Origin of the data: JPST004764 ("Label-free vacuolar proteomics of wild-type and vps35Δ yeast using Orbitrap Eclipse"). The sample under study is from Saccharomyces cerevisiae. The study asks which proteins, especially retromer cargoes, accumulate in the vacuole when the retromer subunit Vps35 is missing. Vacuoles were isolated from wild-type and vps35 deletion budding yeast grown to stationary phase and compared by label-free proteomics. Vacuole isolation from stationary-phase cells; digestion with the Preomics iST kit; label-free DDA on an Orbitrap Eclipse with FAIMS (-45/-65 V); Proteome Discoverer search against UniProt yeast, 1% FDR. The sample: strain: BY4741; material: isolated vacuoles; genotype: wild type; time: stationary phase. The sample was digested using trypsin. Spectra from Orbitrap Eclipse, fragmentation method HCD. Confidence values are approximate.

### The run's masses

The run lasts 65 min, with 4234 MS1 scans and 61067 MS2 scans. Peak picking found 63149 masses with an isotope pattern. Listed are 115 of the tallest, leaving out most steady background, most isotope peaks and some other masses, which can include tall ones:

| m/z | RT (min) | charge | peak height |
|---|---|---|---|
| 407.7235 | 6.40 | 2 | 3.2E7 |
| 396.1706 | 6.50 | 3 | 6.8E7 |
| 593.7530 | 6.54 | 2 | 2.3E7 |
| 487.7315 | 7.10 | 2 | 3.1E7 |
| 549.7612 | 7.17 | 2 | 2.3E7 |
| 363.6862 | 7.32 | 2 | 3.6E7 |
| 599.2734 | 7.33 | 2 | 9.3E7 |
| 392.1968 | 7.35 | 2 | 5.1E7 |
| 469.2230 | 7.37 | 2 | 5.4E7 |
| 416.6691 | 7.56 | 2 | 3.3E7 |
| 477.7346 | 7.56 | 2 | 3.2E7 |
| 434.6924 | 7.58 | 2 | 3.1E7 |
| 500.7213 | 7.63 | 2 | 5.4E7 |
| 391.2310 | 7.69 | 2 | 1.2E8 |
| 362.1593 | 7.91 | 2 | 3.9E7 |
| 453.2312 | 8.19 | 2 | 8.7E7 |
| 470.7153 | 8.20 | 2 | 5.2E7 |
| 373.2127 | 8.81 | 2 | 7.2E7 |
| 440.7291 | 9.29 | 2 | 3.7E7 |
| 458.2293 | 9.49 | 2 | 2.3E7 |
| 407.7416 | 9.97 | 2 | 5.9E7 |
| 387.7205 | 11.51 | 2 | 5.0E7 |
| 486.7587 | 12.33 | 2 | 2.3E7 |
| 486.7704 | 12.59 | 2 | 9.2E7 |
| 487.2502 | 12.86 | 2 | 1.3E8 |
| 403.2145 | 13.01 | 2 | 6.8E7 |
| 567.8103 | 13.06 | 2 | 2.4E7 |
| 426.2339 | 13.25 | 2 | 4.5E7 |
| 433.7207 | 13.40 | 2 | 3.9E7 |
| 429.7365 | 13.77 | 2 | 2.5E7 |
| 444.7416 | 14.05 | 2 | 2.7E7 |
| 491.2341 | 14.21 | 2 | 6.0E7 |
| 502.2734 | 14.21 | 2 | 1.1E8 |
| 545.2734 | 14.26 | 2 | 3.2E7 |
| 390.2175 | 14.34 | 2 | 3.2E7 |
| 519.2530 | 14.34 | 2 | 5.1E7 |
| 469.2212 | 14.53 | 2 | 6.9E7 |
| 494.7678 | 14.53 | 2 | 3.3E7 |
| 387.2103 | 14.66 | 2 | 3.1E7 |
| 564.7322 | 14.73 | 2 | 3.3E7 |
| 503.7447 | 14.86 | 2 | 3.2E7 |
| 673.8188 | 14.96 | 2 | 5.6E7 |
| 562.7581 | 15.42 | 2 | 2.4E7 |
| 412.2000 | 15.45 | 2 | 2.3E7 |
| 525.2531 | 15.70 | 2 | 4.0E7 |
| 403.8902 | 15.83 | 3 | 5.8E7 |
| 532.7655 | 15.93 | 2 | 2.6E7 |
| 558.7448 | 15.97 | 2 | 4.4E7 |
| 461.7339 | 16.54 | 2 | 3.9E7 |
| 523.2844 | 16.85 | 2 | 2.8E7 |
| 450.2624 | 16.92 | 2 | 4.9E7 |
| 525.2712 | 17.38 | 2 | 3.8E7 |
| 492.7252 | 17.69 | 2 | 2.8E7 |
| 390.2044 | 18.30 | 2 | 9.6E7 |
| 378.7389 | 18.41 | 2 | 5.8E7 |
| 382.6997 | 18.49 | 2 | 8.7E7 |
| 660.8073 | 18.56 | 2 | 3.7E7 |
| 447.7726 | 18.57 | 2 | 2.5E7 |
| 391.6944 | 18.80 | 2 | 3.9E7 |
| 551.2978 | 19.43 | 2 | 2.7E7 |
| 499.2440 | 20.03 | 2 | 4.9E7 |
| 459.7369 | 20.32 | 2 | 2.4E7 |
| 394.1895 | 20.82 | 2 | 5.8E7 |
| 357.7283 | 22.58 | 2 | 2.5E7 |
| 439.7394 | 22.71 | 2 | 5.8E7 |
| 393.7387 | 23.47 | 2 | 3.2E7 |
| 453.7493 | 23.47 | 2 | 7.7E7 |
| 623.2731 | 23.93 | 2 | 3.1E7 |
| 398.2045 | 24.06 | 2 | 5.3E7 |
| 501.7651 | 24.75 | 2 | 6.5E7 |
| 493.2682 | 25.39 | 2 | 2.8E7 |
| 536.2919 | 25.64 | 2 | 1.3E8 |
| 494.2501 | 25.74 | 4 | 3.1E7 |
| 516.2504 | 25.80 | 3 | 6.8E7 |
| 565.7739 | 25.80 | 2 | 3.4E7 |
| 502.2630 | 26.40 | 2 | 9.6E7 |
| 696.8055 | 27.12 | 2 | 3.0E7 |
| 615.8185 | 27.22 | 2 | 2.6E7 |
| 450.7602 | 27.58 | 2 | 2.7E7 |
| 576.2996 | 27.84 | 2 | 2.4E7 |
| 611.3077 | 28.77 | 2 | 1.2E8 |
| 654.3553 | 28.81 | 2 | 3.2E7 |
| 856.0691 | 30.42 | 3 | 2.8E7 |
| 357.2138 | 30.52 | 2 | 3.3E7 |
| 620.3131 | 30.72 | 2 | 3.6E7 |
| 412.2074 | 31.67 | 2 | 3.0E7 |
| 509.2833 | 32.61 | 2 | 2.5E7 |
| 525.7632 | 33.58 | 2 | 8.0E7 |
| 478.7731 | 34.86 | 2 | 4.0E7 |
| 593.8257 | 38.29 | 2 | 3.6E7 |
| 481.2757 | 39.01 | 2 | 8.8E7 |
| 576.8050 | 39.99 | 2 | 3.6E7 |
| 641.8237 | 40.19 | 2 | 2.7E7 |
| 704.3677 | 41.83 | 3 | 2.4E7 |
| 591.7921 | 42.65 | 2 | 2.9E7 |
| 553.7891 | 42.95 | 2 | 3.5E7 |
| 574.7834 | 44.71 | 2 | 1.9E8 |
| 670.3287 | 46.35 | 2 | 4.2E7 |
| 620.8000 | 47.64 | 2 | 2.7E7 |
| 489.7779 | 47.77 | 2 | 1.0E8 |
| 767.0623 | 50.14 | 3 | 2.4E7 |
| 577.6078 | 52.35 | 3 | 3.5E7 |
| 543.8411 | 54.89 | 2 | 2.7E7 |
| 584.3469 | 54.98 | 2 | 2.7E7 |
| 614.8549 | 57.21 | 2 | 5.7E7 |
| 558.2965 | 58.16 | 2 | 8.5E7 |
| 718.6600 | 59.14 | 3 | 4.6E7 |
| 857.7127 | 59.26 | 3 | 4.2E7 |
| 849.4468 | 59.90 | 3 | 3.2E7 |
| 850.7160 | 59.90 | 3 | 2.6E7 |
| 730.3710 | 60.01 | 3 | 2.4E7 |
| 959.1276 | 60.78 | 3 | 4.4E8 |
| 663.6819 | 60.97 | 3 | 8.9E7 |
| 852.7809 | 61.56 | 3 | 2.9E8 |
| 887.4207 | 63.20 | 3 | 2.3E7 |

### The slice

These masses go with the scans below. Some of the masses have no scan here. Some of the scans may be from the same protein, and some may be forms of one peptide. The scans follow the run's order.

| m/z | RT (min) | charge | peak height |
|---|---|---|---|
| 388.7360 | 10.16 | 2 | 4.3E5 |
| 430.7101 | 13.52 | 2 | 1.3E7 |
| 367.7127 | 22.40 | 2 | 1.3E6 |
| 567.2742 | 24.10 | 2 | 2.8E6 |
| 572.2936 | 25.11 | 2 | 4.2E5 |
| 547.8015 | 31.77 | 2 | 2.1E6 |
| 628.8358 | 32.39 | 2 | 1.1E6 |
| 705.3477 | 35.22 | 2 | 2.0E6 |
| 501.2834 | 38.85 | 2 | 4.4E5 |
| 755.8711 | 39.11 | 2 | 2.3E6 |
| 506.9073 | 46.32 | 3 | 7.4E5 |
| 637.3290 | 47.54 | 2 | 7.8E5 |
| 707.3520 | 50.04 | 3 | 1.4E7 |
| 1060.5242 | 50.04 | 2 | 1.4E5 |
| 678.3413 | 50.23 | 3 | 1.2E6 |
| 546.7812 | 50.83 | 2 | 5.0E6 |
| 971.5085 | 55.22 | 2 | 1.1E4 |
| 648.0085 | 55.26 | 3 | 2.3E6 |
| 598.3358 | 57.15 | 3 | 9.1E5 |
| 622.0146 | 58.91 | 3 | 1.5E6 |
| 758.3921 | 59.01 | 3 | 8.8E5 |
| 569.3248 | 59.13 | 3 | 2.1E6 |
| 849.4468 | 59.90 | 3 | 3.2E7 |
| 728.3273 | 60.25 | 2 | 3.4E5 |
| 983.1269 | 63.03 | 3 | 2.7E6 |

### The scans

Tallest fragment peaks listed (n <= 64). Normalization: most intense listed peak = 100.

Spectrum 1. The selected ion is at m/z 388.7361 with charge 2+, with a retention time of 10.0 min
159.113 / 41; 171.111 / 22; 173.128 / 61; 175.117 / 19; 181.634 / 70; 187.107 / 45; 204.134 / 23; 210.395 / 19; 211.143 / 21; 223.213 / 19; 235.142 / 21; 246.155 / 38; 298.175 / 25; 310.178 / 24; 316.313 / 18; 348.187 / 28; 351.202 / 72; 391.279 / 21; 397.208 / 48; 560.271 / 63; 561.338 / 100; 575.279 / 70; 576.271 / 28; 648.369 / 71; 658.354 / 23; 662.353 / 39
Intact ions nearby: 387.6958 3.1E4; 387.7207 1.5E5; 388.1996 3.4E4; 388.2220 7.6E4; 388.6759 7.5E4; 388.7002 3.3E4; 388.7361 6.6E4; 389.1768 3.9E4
Annotated peaks:
- y2 +GK, 204.13
- y3 +F, 351.20
- y5 +PL, 561.34
- y6 +S, 648.37
- y2-NH3, 187.11
- int(SPL), 298.18
Match: KSPLFGK
Probability correct: 65%
Alternative assignments: anything else, probability 35%

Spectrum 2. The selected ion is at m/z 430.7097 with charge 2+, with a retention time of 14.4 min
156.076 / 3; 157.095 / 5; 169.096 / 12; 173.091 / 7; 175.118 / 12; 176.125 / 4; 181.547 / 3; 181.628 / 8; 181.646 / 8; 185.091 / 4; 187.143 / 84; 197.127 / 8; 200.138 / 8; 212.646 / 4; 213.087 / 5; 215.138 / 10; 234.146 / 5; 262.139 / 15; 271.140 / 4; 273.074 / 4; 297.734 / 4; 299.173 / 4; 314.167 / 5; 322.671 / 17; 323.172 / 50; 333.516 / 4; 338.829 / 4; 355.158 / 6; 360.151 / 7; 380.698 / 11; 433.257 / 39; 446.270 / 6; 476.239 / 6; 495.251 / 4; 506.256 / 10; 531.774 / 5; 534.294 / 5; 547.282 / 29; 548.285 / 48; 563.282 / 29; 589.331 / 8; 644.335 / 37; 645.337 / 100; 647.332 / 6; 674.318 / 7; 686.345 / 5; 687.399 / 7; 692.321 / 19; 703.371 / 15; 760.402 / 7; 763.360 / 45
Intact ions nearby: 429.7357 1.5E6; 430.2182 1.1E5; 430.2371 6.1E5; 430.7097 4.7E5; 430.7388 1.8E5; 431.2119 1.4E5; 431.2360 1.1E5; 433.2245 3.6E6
Annotated peaks:
- y2 +DK, 262.14
- y4 +PF, 506.26
- y5 +G, 563.28
- y6 +E, 692.32
- y7 +A, 763.36
- b2 +PA, 169.10
- b4 +EG, 355.16
- y6-H2O, 674.32
Match: PAEGPFDK
Probability correct: 99%
Alternative assignments: none close

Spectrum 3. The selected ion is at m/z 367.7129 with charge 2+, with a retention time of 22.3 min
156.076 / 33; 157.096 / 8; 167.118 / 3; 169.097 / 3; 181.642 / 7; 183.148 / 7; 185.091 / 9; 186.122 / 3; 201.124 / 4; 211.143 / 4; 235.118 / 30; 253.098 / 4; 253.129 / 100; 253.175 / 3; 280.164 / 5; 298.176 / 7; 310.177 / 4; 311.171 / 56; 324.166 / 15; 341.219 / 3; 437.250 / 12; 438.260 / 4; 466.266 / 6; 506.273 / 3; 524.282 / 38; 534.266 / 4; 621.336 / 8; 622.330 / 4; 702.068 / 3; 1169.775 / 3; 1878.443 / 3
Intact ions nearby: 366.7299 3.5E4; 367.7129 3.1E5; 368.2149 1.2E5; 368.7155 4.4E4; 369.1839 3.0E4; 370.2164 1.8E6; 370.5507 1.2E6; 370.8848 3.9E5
Annotated peaks:
- y1 +H, 156.08
- y2 +P, 253.13
- y3 +A, 324.17
- y4 +L, 437.25
- y5 +S, 524.28
- y6 +P, 621.34
- y6 2+, 311.17
- b2 +IP, 211.14
- b3 +S, 298.18
- y2-H2O, 235.12
- y5-H2O, 506.27
- b3-H2O, 280.16
- a2, 183.15
- int(PS-CO), 157.10
- int(AP), 169.10
- int(PS), 185.09
- int(SL), 201.12
- int(PSLAP), 466.27
Match: IPSLAPH
Probability correct: 99%
Alternative assignments: none close

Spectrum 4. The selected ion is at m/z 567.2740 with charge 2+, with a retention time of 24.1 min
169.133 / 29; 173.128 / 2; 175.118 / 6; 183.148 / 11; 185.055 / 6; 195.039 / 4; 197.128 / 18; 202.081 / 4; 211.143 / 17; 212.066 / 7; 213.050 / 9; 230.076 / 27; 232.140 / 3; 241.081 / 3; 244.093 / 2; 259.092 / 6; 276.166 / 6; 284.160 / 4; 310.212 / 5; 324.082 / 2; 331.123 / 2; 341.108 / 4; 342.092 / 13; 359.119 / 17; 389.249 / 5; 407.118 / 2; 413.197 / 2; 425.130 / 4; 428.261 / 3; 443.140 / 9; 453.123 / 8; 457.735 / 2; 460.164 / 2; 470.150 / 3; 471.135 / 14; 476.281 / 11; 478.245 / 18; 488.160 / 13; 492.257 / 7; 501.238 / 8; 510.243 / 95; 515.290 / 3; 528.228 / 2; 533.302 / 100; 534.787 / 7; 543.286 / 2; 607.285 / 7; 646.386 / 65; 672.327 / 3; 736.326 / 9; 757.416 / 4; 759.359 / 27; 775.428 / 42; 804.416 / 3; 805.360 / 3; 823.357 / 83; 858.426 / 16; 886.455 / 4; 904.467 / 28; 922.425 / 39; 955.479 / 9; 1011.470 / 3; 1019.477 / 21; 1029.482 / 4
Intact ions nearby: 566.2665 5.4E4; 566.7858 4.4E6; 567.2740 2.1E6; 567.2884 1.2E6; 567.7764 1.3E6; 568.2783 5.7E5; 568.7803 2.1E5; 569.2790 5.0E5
Annotated peaks:
- y1 +R, 175.12
- y2 +T, 276.17
- y3 +L, 389.25
- y4 +S, 476.28
- y5 +G, 533.30
- y6 +I, 646.39
- y7 +E, 775.43
- y8 +E, 904.47
- b2 +DN, 230.08
- b3 +E, 359.12
- b4 +E, 488.16
- y5-H2O, 515.29
- y7-H2O, 757.42
- y8-H2O, 886.46
- b2-H2O, 212.07
- b2-NH3, 213.05
- b3-H2O, 341.11
- b3-NH3, 342.09
- b4-H2O, 470.15
- b4-NH3, 471.14
- a2, 202.08
- a3, 331.12
- a4, 460.16
- int(EE-H2O), 241.08
- int(NE), 244.09
- int(EE), 259.09
Match: DNEEIGSLTR
Probability correct: 99%
Alternative assignments: none close

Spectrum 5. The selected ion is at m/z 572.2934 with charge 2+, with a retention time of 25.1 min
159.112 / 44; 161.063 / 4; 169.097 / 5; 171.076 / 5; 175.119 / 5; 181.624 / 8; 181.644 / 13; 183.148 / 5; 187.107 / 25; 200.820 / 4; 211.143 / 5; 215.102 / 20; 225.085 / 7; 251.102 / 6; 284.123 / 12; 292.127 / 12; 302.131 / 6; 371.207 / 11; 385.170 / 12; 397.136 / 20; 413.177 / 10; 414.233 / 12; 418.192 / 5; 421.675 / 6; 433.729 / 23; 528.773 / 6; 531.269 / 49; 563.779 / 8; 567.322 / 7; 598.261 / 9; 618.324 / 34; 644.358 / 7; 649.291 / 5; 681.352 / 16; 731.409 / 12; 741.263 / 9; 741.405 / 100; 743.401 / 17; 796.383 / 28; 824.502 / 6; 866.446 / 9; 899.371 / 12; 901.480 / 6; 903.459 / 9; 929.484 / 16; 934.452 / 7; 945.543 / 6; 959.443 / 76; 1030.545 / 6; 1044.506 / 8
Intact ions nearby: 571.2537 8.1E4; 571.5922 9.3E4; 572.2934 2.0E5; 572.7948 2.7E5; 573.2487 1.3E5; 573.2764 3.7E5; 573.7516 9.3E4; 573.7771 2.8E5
Annotated peaks:
- y1 +R, 175.12
- y4 +PVC[Carbamidomethyl], 531.27
- y5 +L, 644.36
- y6 +P, 741.41
- y6 2+, 371.21
- y8 +ST, 929.48
- y9 +D, 1044.51
- b2 +VD, 215.10
- b3 +S, 302.13
- b3-H2O, 284.12
- b4-H2O, 385.17
- a2, 187.11
- precursor-NH3 2+, 563.78
Match: VDSTPLPVC[Carbamidomethyl]R
Probability correct: 99%
Alternative assignments: none close

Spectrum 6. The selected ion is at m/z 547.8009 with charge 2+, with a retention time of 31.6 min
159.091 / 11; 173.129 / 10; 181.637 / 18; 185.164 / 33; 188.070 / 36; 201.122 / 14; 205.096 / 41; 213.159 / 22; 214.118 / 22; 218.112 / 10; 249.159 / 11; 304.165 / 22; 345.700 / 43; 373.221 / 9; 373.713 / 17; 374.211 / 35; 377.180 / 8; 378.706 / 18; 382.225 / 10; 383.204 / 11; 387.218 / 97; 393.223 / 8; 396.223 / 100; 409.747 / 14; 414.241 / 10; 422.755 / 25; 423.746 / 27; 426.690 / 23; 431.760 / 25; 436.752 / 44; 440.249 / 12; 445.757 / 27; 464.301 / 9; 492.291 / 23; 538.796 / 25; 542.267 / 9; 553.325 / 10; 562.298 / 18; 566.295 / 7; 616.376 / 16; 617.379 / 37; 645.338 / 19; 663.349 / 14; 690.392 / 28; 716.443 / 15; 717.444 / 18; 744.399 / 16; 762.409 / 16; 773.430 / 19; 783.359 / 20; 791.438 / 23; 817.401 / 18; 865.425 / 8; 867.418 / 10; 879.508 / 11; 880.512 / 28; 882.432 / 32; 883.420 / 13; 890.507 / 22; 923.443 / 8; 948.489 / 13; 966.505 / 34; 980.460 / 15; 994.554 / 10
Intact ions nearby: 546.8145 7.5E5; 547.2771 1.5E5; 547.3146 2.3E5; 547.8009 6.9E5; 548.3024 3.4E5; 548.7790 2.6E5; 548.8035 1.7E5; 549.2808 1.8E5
Annotated peaks:
- y1 +W, 205.10
- y2 +V, 304.17
- y4 +HT, 542.27
- y8, 966.51
- b4, 440.25
- b6 +LH, 690.39
- b6 2+, 345.70
- b7 +T, 791.44
- b7 2+, 396.22
- b8 +V, 890.51
- b8 2+, 445.76
- y8-H2O, 948.49
- b7-H2O, 773.43
- b7-H2O 2+, 387.22
- b8-H2O 2+, 436.75
- precursor-H2O 2+, 538.80
- int(TV-CO), 173.13
- int(TV), 201.12
- int(PVDLH), 562.30
- int(PVDLHT), 663.35
- Imm-W, 159.09
Match: KPVDLHTVW
Probability correct: 99%
Alternative assignments: none close

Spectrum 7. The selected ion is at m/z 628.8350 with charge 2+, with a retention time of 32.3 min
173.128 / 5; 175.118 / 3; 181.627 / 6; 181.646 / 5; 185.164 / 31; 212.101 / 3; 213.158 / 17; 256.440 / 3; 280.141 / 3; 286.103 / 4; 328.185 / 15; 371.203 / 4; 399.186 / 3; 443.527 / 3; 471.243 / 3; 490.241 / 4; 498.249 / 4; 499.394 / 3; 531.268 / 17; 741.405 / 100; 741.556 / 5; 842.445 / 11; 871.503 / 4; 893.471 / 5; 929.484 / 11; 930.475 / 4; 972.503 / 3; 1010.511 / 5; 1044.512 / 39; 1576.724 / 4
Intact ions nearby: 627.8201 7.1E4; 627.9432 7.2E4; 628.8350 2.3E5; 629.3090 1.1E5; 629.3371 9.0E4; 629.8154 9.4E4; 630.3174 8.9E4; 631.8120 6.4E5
Relative to scan 5, this peptide measures about 113.08 Da heavier. The peaks in common include that scan's y1, y4, y6, y6 2+, y8 and y9. Shifted by that mass: scan 5's b2 to 328.19 (b3 here).
Annotated peaks:
- y1 +R, 175.12
- y4 +PVC[Carbamidomethyl], 531.27
- y6 +PL, 741.41
- y6 2+, 371.20
- y7 +T, 842.45
- y8 +S, 929.48
- y9 +D, 1044.51
- b2 +LV, 213.16
- b3 +D, 328.19
- b5-H2O, 498.25
- a2, 185.16
Match: LVDSTPLPVC[Carbamidomethyl]R
Probability correct: 99%
Alternative assignments: none close

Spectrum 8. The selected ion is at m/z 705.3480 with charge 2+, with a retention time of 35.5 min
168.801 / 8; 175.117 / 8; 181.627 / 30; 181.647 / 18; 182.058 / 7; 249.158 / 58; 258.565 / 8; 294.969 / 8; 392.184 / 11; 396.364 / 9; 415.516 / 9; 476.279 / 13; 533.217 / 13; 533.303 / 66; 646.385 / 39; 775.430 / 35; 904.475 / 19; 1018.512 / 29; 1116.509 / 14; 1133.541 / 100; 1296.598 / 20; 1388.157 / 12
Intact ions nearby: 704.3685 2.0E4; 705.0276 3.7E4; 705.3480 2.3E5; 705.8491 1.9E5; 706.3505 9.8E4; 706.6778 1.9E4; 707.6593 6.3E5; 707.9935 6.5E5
Compared with scan 4, this peptide measures about 276.15 Da heavier. Shared peaks include that scan's y1, y4, y5, y6, y7 and y8.
Annotated peaks:
- y1 +R, 175.12
- y4 +SLT, 476.28
- y5 +G, 533.30
- y6 +I, 646.39
- y7 +E, 775.43
- y8 +E, 904.48
- y9 +N, 1018.51
- y10 +D, 1133.54
- y11 +Y, 1296.60
- b3 +LYD, 392.18
- b10-H2O, 1116.51
- a2, 249.16
Match: LYDNEEIGSLTR
Probability correct: 99%
Alternative assignments: none close

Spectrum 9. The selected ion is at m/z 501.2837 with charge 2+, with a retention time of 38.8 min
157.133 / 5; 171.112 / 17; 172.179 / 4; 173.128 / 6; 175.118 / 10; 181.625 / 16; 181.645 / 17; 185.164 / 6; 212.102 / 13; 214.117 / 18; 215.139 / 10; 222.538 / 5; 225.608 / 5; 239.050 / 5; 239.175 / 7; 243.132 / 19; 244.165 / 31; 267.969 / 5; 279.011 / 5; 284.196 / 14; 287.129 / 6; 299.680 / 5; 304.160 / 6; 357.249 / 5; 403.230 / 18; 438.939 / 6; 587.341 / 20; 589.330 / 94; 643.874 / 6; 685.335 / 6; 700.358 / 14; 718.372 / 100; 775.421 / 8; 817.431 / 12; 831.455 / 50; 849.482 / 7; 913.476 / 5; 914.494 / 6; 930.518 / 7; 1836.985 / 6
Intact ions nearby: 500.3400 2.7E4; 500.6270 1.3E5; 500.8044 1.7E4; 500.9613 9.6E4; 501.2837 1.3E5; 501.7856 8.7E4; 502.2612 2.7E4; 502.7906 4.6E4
Annotated peaks:
- y1 +R, 175.12
- y2 +E, 304.16
- y3 +V, 403.23
- y5 +SV, 589.33
- y6 +E, 718.37
- y7 +L, 831.46
- b2 +GL, 171.11
- b3 +L, 284.20
- y6-H2O, 700.36
- int(LE-CO), 215.14
- int(LE), 243.13
Match: GLLESVVER
Probability correct: 99%
Alternative assignments: none close

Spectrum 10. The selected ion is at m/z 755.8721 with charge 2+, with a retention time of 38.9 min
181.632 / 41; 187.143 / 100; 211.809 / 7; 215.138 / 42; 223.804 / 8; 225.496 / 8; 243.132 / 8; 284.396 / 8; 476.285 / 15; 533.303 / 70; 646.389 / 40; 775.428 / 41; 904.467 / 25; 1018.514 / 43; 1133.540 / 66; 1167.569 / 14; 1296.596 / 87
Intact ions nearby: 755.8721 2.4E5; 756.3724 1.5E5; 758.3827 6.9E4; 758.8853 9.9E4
Relative to scan 8, the neutral mass is about 101.05 Da heavier. Recurring here: scan 8's y4, y5, y6, y7, y8, y9, y10 and y11.
Annotated peaks:
- y4, 476.29
- y5 +G, 533.30
- y6 +I, 646.39
- y7 +E, 775.43
- y8 +E, 904.47
- y9 +N, 1018.51
- y10 +D, 1133.54
- y11 +Y, 1296.60
- b2 +TL, 215.14
- a2, 187.14
- int(EI), 243.13
Match: TLYDNEEIGSLTR
Probability correct: 99%
Alternative assignments: none close

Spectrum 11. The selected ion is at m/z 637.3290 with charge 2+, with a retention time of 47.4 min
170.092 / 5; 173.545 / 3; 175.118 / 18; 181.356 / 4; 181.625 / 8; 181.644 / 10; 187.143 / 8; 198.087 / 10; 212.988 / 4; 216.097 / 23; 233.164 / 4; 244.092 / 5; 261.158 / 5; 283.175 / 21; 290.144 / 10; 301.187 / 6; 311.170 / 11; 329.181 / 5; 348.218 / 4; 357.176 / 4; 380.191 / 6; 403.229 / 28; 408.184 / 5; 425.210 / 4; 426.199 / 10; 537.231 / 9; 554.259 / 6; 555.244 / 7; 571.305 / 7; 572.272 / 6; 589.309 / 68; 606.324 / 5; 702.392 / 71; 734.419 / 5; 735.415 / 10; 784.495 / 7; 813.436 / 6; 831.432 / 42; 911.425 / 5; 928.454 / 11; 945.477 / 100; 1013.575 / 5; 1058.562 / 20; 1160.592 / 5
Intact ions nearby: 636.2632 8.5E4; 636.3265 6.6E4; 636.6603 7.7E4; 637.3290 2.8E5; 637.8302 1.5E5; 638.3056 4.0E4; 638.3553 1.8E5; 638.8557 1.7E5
Annotated peaks:
- y1 +R, 175.12
- y2 +D, 290.14
- y3 +L, 403.23
- y4 +W, 589.31
- y5 +L, 702.39
- y6 +E, 831.43
- y7 +N, 945.48
- y8 +L, 1058.56
- b3 +GGT, 216.10
- b4 +L, 329.18
- b6 +NE, 572.27
- y7-NH3, 928.45
- b3-H2O, 198.09
- b4-H2O, 311.17
- b5-H2O, 425.21
- b5-NH3, 426.20
- b6-H2O, 554.26
- b6-NH3, 555.24
- a4, 301.19
- int(NE), 244.09
- int(LNE), 357.18
Match: GGTLNELWLDR
Probability correct: 99%
Alternative assignments: none close

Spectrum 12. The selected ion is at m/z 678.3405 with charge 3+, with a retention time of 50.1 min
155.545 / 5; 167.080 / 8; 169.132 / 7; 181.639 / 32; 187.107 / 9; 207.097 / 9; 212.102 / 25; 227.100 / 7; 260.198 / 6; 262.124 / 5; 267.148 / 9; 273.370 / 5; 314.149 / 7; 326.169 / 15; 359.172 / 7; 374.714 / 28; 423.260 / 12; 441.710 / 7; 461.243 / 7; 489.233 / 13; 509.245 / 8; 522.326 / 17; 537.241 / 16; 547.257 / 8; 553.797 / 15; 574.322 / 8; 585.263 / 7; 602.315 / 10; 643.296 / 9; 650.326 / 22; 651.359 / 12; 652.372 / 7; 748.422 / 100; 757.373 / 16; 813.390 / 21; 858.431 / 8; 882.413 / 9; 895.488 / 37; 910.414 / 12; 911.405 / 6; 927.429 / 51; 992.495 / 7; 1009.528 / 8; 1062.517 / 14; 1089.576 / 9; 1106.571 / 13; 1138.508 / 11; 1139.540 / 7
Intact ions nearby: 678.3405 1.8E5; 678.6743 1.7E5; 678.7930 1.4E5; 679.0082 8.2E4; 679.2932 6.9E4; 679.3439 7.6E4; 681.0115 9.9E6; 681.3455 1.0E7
Annotated peaks:
- y2 +LK, 260.20
- y3 +Y, 423.26
- y4 +V, 522.33
- y5 +E, 651.36
- y6 +P, 748.42
- y6 2+, 374.71
- y7 +F, 895.49
- y8 +N, 1009.53
- y9 +P, 1106.57
- y9 2+, 553.80
- b5, 537.24
- b6 +L, 650.33
- b7 +Y, 813.39
- b8 +N, 927.43
- b10 +PN, 1138.51
- b11 2+ +F, 643.30
- y8-NH3, 992.50
- y9-NH3, 1089.58
- y10-NH3 2+, 602.32
- b8-NH3, 910.41
- a5, 509.25
- int(NP), 212.10
- int(PE), 227.10
- int(PEV), 326.17
- int(PNF), 359.17
- int(PEVY), 489.23
- int(PNFPE), 585.26
Match: ADVNHLYNPNFPEVYLK
Probability correct: 99%
Alternative assignments: none close

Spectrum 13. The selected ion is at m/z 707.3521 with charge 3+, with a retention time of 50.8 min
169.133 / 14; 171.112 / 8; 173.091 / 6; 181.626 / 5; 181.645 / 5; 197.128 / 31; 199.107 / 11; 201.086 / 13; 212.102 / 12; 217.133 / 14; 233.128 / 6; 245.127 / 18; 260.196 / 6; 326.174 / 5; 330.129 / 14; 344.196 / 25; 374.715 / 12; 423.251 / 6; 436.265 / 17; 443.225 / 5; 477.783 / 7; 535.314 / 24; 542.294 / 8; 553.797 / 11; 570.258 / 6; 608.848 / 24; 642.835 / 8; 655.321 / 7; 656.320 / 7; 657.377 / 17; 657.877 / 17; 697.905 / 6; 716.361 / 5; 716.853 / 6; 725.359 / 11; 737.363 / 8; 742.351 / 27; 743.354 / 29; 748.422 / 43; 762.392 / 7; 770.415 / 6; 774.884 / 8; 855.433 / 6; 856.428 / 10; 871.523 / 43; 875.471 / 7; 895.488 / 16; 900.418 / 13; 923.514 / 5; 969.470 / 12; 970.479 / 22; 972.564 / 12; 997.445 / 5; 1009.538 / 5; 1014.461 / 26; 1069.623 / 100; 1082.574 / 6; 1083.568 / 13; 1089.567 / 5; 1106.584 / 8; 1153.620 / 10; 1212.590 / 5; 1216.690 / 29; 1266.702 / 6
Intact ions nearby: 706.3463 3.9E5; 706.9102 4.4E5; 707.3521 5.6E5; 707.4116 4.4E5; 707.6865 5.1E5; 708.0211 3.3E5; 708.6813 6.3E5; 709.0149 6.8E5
Compared with scan 12, the neutral mass is about 87.03 Da heavier. Recurring here: that scan's y2, y6, y6 2+, y7, y8, y9 and y9 2+. Moved by the same mass: that scan's b6 to 737.36 (b7 here), b7 to 900.42 (b8 here), b8 to 1014.46 (b9 here).
Annotated peaks:
- y2 +LK, 260.20
- y6, 748.42
- y6 2+, 374.72
- y7 +F, 895.49
- y8 +N, 1009.54
- y9 +P, 1106.58
- y9 2+, 553.80
- b7, 737.36
- b8 +Y, 900.42
- b9 +N, 1014.46
- y9-NH3, 1089.57
- b9-NH3, 997.45
Match: SADVNHLYNPNFPEVYLK
Probability correct: 90%
Alternative assignments: none close

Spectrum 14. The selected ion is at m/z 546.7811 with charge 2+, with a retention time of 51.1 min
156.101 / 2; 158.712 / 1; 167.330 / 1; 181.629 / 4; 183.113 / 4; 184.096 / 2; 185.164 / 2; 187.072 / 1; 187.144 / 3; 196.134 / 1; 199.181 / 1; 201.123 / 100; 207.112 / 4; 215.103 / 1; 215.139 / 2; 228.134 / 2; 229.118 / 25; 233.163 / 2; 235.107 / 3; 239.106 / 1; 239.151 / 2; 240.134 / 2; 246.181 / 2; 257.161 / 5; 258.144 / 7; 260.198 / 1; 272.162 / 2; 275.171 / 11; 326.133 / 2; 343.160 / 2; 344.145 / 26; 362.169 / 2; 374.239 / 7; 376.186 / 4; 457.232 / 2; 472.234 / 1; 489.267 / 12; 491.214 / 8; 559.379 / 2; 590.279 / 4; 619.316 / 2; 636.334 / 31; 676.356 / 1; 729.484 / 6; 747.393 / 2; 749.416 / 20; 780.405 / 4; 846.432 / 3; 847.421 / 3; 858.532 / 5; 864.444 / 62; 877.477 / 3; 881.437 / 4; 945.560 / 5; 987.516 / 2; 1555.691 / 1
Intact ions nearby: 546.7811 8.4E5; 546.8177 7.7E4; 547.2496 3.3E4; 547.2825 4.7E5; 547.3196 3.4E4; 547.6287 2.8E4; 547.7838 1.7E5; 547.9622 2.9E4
Annotated peaks:
- y2 +QK, 275.17
- y3 +V, 374.24
- y4 +D, 489.27
- y5 +F, 636.33
- y6 +L, 749.42
- y7 +D, 864.44
- b2 +DL, 229.12
- b3 +D, 344.15
- b4 +L, 457.23
- y2-H2O, 257.16
- y2-NH3, 258.14
- y4-NH3, 472.23
- y7-H2O, 846.43
- y7-NH3, 847.42
- b3-H2O, 326.13
- a2, 201.12
- int(DV), 215.10
- int(VQ), 228.13
- int(DVQ), 343.16
- int(FDV), 362.17
- int(DLF), 376.19
- int(DLFD), 491.21
Match: DLDLFDVQK
Probability correct: 99%
Alternative assignments: none close

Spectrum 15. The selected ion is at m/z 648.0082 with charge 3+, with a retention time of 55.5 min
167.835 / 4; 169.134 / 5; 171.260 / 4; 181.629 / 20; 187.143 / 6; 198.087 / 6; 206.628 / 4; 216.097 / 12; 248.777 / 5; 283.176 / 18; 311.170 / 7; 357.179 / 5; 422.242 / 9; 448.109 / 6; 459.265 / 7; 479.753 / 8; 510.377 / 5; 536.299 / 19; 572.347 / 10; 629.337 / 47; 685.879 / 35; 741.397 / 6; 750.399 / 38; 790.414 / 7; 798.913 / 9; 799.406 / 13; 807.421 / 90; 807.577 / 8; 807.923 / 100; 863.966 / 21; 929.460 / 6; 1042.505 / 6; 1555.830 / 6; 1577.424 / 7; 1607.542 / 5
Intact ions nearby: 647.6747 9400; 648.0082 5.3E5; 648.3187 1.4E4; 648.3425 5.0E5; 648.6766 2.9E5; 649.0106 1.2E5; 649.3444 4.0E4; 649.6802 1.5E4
Annotated peaks:
- y5, 459.27
- y6 +L, 572.35
- y8 2+ +RD, 422.24
- y9 2+ +D, 479.75
- y10 2+ +L, 536.30
- y11 2+ +W, 629.34
- y12 2+ +L, 685.88
- y13 2+ +E, 750.40
- y14 2+ +N, 807.42
- y15 2+ +L, 863.97
- b3 +GGT, 216.10
- y13-H2O 2+, 741.40
- y14-NH3 2+, 798.91
- b3-H2O, 198.09
- b4-H2O, 311.17
- int(LNE), 357.18
- y14 2+ 13C, 807.92
Match: GGTLNELWLDRDLGIGGR
Probability correct: 99%
Alternative assignments: none close

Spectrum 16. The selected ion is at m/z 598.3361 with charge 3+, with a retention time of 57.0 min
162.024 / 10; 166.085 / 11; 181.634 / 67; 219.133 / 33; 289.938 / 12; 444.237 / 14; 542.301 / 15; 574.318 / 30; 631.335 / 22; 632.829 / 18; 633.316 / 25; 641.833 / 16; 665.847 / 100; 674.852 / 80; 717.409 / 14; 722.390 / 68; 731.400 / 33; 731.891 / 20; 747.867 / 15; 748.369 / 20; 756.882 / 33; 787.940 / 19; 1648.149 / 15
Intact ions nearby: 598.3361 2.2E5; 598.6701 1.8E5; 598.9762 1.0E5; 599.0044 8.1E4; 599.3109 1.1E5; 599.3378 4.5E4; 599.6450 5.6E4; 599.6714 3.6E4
Annotated peaks:
- y2 +LS, 219.13
- y7, 717.41
- b10 2+, 574.32
- b11 2+ +N, 631.34
- b12 2+ +S, 674.85
- b13 2+ +I, 731.40
- b14 2+ +I, 787.94
- b12-H2O 2+, 665.85
- b13-H2O 2+, 722.39
Match: KPVDLHTVWANSIILS
Probability correct: 90%
Alternative assignments: none close

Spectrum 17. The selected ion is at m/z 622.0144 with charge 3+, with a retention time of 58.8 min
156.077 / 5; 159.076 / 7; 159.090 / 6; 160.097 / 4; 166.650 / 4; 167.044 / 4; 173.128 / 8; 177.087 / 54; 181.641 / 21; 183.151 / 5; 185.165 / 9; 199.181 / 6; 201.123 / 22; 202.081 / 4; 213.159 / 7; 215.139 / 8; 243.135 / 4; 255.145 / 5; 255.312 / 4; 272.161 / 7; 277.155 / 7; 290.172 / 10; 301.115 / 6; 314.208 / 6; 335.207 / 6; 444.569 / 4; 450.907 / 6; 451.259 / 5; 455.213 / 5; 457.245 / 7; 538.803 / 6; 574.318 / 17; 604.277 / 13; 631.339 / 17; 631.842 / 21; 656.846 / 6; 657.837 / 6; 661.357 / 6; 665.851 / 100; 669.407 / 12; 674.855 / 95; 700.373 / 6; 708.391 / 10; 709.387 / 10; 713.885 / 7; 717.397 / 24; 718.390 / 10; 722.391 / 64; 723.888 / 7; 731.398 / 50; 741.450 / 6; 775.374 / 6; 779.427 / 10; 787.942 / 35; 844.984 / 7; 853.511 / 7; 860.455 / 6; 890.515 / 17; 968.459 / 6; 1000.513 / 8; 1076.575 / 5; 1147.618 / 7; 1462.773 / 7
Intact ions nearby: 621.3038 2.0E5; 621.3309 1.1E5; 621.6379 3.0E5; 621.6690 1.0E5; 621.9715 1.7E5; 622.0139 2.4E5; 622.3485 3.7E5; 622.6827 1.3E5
Relative to scan 16, this peptide measures about 71.03 Da heavier. The peaks in common include scan 16's b10 2+, b11 2+, b12 2+, b13 2+ and b14 2+. Moved by the same mass: that scan's y2 to 290.17 (y3 here).
Annotated peaks:
- y2 +SA, 177.09
- y3 +L, 290.17
- b8, 890.52
- b9 +W, 1076.58
- b9 2+, 538.80
- b10 +A, 1147.62
- b10 2+, 574.32
- b11 2+ +N, 631.34
- b12 2+ +S, 674.86
- b13 2+ +I, 731.40
- b14 2+ +I, 787.94
- y2-H2O, 159.08
- y3-H2O, 272.16
- b12-H2O 2+, 665.85
- b13-H2O 2+, 722.39
- b14-NH3 2+, 779.43
- int(TV-CO), 173.13
- int(TV), 201.12
- int(NS), 202.08
- int(SII), 314.21
- Imm-W, 159.09
- b11 2+ 13C, 631.84
Match: KPVDLHTVWANSIILSA
Probability correct: 99%
Alternative assignments: none close

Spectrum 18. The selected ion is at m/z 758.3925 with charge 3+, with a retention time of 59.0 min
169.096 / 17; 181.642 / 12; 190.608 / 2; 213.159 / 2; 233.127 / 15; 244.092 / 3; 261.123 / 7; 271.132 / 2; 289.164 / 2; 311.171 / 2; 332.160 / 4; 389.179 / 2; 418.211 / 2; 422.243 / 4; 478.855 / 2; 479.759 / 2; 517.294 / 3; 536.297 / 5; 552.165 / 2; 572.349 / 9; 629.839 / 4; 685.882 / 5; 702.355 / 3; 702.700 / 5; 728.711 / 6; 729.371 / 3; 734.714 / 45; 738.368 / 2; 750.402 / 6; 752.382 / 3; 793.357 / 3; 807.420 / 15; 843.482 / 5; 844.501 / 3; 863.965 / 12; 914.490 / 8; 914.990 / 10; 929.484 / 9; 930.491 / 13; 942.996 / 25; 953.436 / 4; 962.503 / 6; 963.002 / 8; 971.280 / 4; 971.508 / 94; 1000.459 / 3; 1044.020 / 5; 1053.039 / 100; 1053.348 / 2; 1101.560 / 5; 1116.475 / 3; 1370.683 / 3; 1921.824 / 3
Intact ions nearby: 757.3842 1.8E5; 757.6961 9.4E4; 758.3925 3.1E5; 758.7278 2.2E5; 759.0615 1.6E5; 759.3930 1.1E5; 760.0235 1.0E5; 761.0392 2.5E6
Against scan 15, this peptide measures about 331.15 Da heavier. Shared peaks include scan 15's y6, y8 2+, y9 2+, y10 2+, y12 2+, y13 2+, y14 2+ and y15 2+.
Annotated peaks:
- y3 +GGR, 289.16
- y6 +LGI, 572.35
- y8 +RD, 843.48
- y8 2+, 422.24
- y9 2+ +D, 479.76
- y10 2+ +L, 536.30
- y12 2+ +LW, 685.88
- y13 2+ +E, 750.40
- y14 2+ +N, 807.42
- y15 2+ +L, 863.97
- y16 2+ +T, 914.49
- y17 2+ +G, 943.00
- y18 2+ +G, 971.51
- y19 2+ +Y, 1053.04
- y20 2+ +P, 1101.56
- y20 3+, 734.71
- b2 +AP, 169.10
- b3 +Y, 332.16
- b4 +G, 389.18
- y18-H2O 2+, 962.50
- y18-NH3 2+, 963.00
- precursor-H2O 3+, 752.38
- int(PY-CO), 233.13
- int(NE), 244.09
- int(PY), 261.12
- y16 2+ 13C, 914.99
Match: APYGGTLNELWLDRDLGIGGR
Probability correct: 99%
Alternative assignments: none close

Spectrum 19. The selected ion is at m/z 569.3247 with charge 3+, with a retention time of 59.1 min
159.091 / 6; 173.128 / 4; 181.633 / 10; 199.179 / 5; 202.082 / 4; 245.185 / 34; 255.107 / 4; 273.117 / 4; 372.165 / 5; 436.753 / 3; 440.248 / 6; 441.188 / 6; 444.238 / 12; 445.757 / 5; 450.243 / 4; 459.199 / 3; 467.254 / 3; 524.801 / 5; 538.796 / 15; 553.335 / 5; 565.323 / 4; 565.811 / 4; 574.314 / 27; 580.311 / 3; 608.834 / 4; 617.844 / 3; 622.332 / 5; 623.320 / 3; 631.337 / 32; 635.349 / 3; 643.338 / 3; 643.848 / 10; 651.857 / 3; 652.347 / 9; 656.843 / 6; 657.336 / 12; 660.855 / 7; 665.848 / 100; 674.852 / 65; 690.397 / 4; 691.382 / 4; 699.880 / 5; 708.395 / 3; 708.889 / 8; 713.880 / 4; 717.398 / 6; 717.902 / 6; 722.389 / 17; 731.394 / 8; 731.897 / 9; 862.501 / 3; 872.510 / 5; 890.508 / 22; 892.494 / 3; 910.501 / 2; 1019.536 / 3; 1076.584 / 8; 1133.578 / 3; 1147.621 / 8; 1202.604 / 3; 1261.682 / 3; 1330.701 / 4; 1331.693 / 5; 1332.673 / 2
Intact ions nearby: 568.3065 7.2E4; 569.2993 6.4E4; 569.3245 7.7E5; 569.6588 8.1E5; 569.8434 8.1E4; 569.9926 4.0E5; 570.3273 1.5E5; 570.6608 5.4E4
Compared with scan 16, the neutral mass is about 87.03 Da lighter. Recurring here: that scan's b10 2+, b11 2+, b12 2+ and b13 2+.
Annotated peaks:
- y2 +IL, 245.19
- y12 2+, 691.38
- b4, 440.25
- b5 +L, 553.34
- b6 +H, 690.40
- b8 +TV, 890.51
- b8 2+, 445.76
- b9 +W, 1076.58
- b9 2+, 538.80
- b10 +A, 1147.62
- b10 2+, 574.31
- b11 +N, 1261.68
- b11 2+, 631.34
- b12 2+ +S, 674.85
- b13 2+ +I, 731.39
- y13-H2O 2+, 731.90
- b8-H2O 2+, 436.75
- b10-NH3 2+, 565.81
- b11-H2O 2+, 622.33
- b12-H2O, 1330.70
- b12-H2O 2+, 665.85
- b13-H2O 2+, 722.39
- int(NS), 202.08
- int(ANS-H2O), 255.11
- int(ANS), 273.12
- int(WAN), 372.17
- int(WANS), 459.20
- Imm-W, 159.09
- b12-H2O 13C, 1331.69
Match: KPVDLHTVWANSIIL
Probability correct: 99%
Alternative assignments: none close

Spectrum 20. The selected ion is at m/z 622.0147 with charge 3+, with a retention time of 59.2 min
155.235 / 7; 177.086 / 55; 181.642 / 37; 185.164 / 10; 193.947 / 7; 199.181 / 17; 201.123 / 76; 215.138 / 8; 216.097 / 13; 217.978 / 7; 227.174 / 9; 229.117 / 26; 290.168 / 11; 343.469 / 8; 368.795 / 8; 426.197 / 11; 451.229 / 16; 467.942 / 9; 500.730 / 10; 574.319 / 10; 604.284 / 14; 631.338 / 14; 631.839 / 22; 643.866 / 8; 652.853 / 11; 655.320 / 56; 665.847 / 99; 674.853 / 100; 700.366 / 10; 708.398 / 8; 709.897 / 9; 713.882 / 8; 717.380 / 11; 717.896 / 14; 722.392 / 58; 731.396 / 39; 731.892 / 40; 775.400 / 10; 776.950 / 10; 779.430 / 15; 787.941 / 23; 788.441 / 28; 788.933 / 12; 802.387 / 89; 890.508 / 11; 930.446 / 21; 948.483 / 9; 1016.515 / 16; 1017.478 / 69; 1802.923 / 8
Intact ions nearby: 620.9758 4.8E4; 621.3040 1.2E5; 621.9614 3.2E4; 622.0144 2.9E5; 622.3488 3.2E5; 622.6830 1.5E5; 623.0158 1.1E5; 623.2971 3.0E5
The same precursor as scan 17 and at about the same time. The peaks in common include scan 17's b8, b10 2+, b11 2+, b12 2+, b13 2+, b14 2+, y2 and y3.
Annotated peaks:
- y2 +SA, 177.09
- y3 +L, 290.17
- y8, 788.44
- b8, 890.51
- b10 2+ +WA, 574.32
- b11 2+ +N, 631.34
- b12 2+ +S, 674.85
- b13 2+ +I, 731.40
- b14 2+ +I, 787.94
- b12-H2O 2+, 665.85
- b13-H2O 2+, 722.39
- b14-NH3 2+, 779.43
- b11 2+ 13C, 631.84
- b13 2+ 13C, 731.89
Match: KPVDLHTVWANSIILSA
Probability correct: 99%
Alternative assignments: none close

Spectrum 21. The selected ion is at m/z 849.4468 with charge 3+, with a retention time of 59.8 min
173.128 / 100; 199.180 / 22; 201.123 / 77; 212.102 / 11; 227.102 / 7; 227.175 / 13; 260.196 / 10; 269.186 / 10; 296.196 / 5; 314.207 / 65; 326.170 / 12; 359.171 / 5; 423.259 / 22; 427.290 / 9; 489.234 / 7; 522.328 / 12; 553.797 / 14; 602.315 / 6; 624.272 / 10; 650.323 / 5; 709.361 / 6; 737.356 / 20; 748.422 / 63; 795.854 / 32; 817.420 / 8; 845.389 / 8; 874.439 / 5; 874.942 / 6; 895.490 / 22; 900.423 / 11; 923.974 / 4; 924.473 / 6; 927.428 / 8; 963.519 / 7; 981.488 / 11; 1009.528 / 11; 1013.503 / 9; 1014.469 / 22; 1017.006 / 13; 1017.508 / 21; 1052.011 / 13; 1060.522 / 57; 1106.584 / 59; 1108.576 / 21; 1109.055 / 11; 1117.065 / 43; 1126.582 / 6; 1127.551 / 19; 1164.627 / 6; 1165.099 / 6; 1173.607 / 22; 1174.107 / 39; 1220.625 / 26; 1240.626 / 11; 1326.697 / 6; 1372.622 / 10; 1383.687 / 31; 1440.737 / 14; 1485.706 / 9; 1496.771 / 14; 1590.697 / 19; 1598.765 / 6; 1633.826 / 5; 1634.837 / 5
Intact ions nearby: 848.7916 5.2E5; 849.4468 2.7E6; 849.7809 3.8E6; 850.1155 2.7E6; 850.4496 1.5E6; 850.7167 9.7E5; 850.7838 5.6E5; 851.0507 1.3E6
Compared with scan 13, the neutral mass is about 426.28 Da heavier. Shared peaks include that scan's y2, y6, y7, y8, y9 and y9 2+. Moved by the same mass: that scan's b8 to 1326.70 (b12 here), b9 to 1440.74 (b13 here).
Annotated peaks:
- y2 +LK, 260.20
- y3 +Y, 423.26
- y4 +V, 522.33
- y6 +PE, 748.42
- y7 +F, 895.49
- y8 +N, 1009.53
- y9 +P, 1106.58
- y9 2+, 553.80
- y10 +N, 1220.63
- y11 +Y, 1383.69
- y12 +L, 1496.77
- y13 +H, 1633.83
- y13 2+, 817.42
- y14 2+ +N, 874.44
- y15 2+ +V, 923.97
- y16 2+ +D, 981.49
- y17 2+ +A, 1017.01
- y18 2+ +S, 1060.52
- y19 2+ +L, 1117.07
- y20 2+ +I, 1173.61
- b2 +SI, 201.12
- b3 +I, 314.21
- b4 +L, 427.29
- b12, 1326.70
- b13 +N, 1440.74
- y18-NH3 2+, 1052.01
- y20-NH3 2+, 1165.10
- b3-H2O, 296.20
- a2, 173.13
- int(II-CO), 199.18
- int(NP), 212.10
- int(PE), 227.10
- int(II), 227.18
- int(PEV), 326.17
- int(PNF), 359.17
- int(PEVY), 489.23
- int(PEVYL), 602.32
- y14 2+ 13C, 874.94
- y15 2+ 13C, 924.47
- y17 2+ 13C, 1017.51
- y20 2+ 13C, 1174.11
- y13 13C, 1634.84
Match: SIILSADVNHLYNPNFPEVYLK
Probability correct: 99%
Alternative assignments: none close

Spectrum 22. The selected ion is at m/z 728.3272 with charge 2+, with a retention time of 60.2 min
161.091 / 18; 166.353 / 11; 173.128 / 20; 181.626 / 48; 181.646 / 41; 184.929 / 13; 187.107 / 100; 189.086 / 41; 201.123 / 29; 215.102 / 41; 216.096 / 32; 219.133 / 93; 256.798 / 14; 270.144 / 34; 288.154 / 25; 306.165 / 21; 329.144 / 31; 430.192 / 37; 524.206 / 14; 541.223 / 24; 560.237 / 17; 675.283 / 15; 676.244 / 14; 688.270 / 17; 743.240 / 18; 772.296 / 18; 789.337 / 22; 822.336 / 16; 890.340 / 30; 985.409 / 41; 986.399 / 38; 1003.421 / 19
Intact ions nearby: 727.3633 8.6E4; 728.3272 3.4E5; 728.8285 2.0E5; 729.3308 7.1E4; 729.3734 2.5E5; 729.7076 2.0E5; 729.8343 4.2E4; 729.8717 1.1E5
Annotated peaks:
- y2 +TV, 219.13
- y3 +S, 306.17
- b2 +DV, 215.10
- b3 +N, 329.14
- b4 +T, 430.19
- b6 +EE, 688.27
- b8 +SD, 890.34
- b9 +L, 1003.42
- y2-H2O, 201.12
- y3-H2O, 288.15
- b5-H2O, 541.22
- b9-H2O, 985.41
- b9-NH3, 986.40
- a2, 187.11
- int(ST-CO), 161.09
- int(ST), 189.09
- int(NT), 216.10
Match: DVNTEESDLFSTV
Probability correct: 99%
Alternative assignments: none close

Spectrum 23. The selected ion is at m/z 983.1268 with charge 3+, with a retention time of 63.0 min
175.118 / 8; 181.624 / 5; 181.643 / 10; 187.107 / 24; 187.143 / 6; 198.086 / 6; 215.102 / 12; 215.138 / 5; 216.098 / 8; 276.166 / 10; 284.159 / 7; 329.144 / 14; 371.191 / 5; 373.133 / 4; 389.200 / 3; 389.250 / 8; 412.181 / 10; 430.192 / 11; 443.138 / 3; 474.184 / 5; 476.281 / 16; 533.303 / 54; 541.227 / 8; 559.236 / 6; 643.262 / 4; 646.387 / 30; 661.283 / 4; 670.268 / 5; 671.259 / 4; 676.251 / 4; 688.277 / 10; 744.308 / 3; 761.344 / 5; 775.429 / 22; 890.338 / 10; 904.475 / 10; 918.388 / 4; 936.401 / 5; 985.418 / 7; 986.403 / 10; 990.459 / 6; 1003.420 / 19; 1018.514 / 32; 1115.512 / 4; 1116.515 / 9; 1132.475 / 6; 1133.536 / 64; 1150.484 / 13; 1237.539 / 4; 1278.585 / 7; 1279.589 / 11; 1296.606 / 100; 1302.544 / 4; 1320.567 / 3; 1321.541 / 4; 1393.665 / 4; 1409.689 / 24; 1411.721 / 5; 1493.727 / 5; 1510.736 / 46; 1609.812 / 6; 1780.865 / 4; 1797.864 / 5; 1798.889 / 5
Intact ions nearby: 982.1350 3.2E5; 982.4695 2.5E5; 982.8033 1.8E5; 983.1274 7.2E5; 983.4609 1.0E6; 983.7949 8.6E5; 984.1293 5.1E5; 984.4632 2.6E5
Compared with scan 10, the neutral mass is about 1436.63 Da heavier. Recurring here: scan 10's y4, y5, y6, y7, y8, y9, y10 and y11.
Annotated peaks:
- y1 +R, 175.12
- y2 +T, 276.17
- y3 +L, 389.25
- y4 +S, 476.28
- y5 +G, 533.30
- y6 +I, 646.39
- y7 +E, 775.43
- y8 +E, 904.48
- y9 +N, 1018.51
- y10 +D, 1133.54
- y11 +Y, 1296.61
- y12 +L, 1409.69
- y13 +T, 1510.74
- y14 +V, 1609.81
- y16 +ST, 1797.86
- b2 +DV, 215.10
- b3 +N, 329.14
- b4 +T, 430.19
- b5 +E, 559.24
- b6 +E, 688.28
- b8 +SD, 890.34
- b9 +L, 1003.42
- b10 +F, 1150.48
- y10-NH3, 1116.52
- y11-H2O, 1278.59
- y11-NH3, 1279.59
- y16-NH3, 1780.87
- b4-H2O, 412.18
- b5-H2O, 541.23
- b6-H2O, 670.27
- b9-H2O, 985.42
- b9-NH3, 986.40
- b10-H2O, 1132.48
- b12-H2O, 1320.57
- b12-NH3, 1321.54
- a2, 187.11
- int(TL-CO), 187.14
- int(NT-H2O), 198.09
- int(TL), 215.14
- int(NT), 216.10
- int(NEE), 373.13
- int(STVT), 389.20
- int(NTEE), 474.18
Match: DVNTEESDLFSTVTLYDNEEIGSLTR
Probability correct: 99%
Alternative assignments: none close

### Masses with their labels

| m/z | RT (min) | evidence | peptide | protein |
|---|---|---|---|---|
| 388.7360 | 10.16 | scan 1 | KSPLFGK (uncertain) | APE1, if the peptide is right |
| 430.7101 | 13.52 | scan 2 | PAEGPFDK | APE1 |
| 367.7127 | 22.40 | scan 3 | IPSLAPH | APE1 |
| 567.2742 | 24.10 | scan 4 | DNEEIGSLTR | APE1 |
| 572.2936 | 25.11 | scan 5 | VDSTPLPVC[Carbamidomethyl]R | APE1 |
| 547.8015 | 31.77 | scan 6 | KPVDLHTVW | APE1 |
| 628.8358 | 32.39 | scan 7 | LVDSTPLPVC[Carbamidomethyl]R | APE1 |
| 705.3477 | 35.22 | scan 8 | LYDNEEIGSLTR | APE1 |
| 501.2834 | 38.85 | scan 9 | GLLESVVER | APE1 |
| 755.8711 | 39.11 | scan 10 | TLYDNEEIGSLTR | APE1 |
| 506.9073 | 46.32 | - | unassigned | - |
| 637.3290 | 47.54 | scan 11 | GGTLNELWLDR | APE1 |
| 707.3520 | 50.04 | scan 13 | SADVNHLYNPNFPEVYLK | APE1 |
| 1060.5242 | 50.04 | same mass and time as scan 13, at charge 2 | SADVNHLYNPNFPEVYLK | APE1 |
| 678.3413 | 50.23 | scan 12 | ADVNHLYNPNFPEVYLK | APE1 |
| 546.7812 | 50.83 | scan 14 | DLDLFDVQK | APE1 |
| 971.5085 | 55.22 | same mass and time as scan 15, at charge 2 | GGTLNELWLDRDLGIGGR | APE1 |
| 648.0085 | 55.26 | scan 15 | GGTLNELWLDRDLGIGGR | APE1 |
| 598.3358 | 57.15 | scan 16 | KPVDLHTVWANSIILS | APE1 |
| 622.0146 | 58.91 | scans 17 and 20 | KPVDLHTVWANSIILSA | APE1 |
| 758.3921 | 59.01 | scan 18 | APYGGTLNELWLDRDLGIGGR | APE1 |
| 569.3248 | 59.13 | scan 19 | KPVDLHTVWANSIIL | APE1 |
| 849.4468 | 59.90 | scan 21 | SIILSADVNHLYNPNFPEVYLK | APE1 |
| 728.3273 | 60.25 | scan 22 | DVNTEESDLFSTV | APE1 |
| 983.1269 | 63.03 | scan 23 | DVNTEESDLFSTVTLYDNEEIGSLTR | APE1 |

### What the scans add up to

- Scans 2, 3, 4, 5, 6, 7, 8, 9, 10, 11, 12, 13, 14, 15, 16, 17, 18, 19, 20, 21, 22 and 23: 21 peptides of Vacuolar aminopeptidase 1 (APE1, P14904). These scans cover residues 158-178, 193-210, 214-221, 278-286, 321-346, 352-360 and 368-400 of its 514 residues. Scan 1 may belong here too.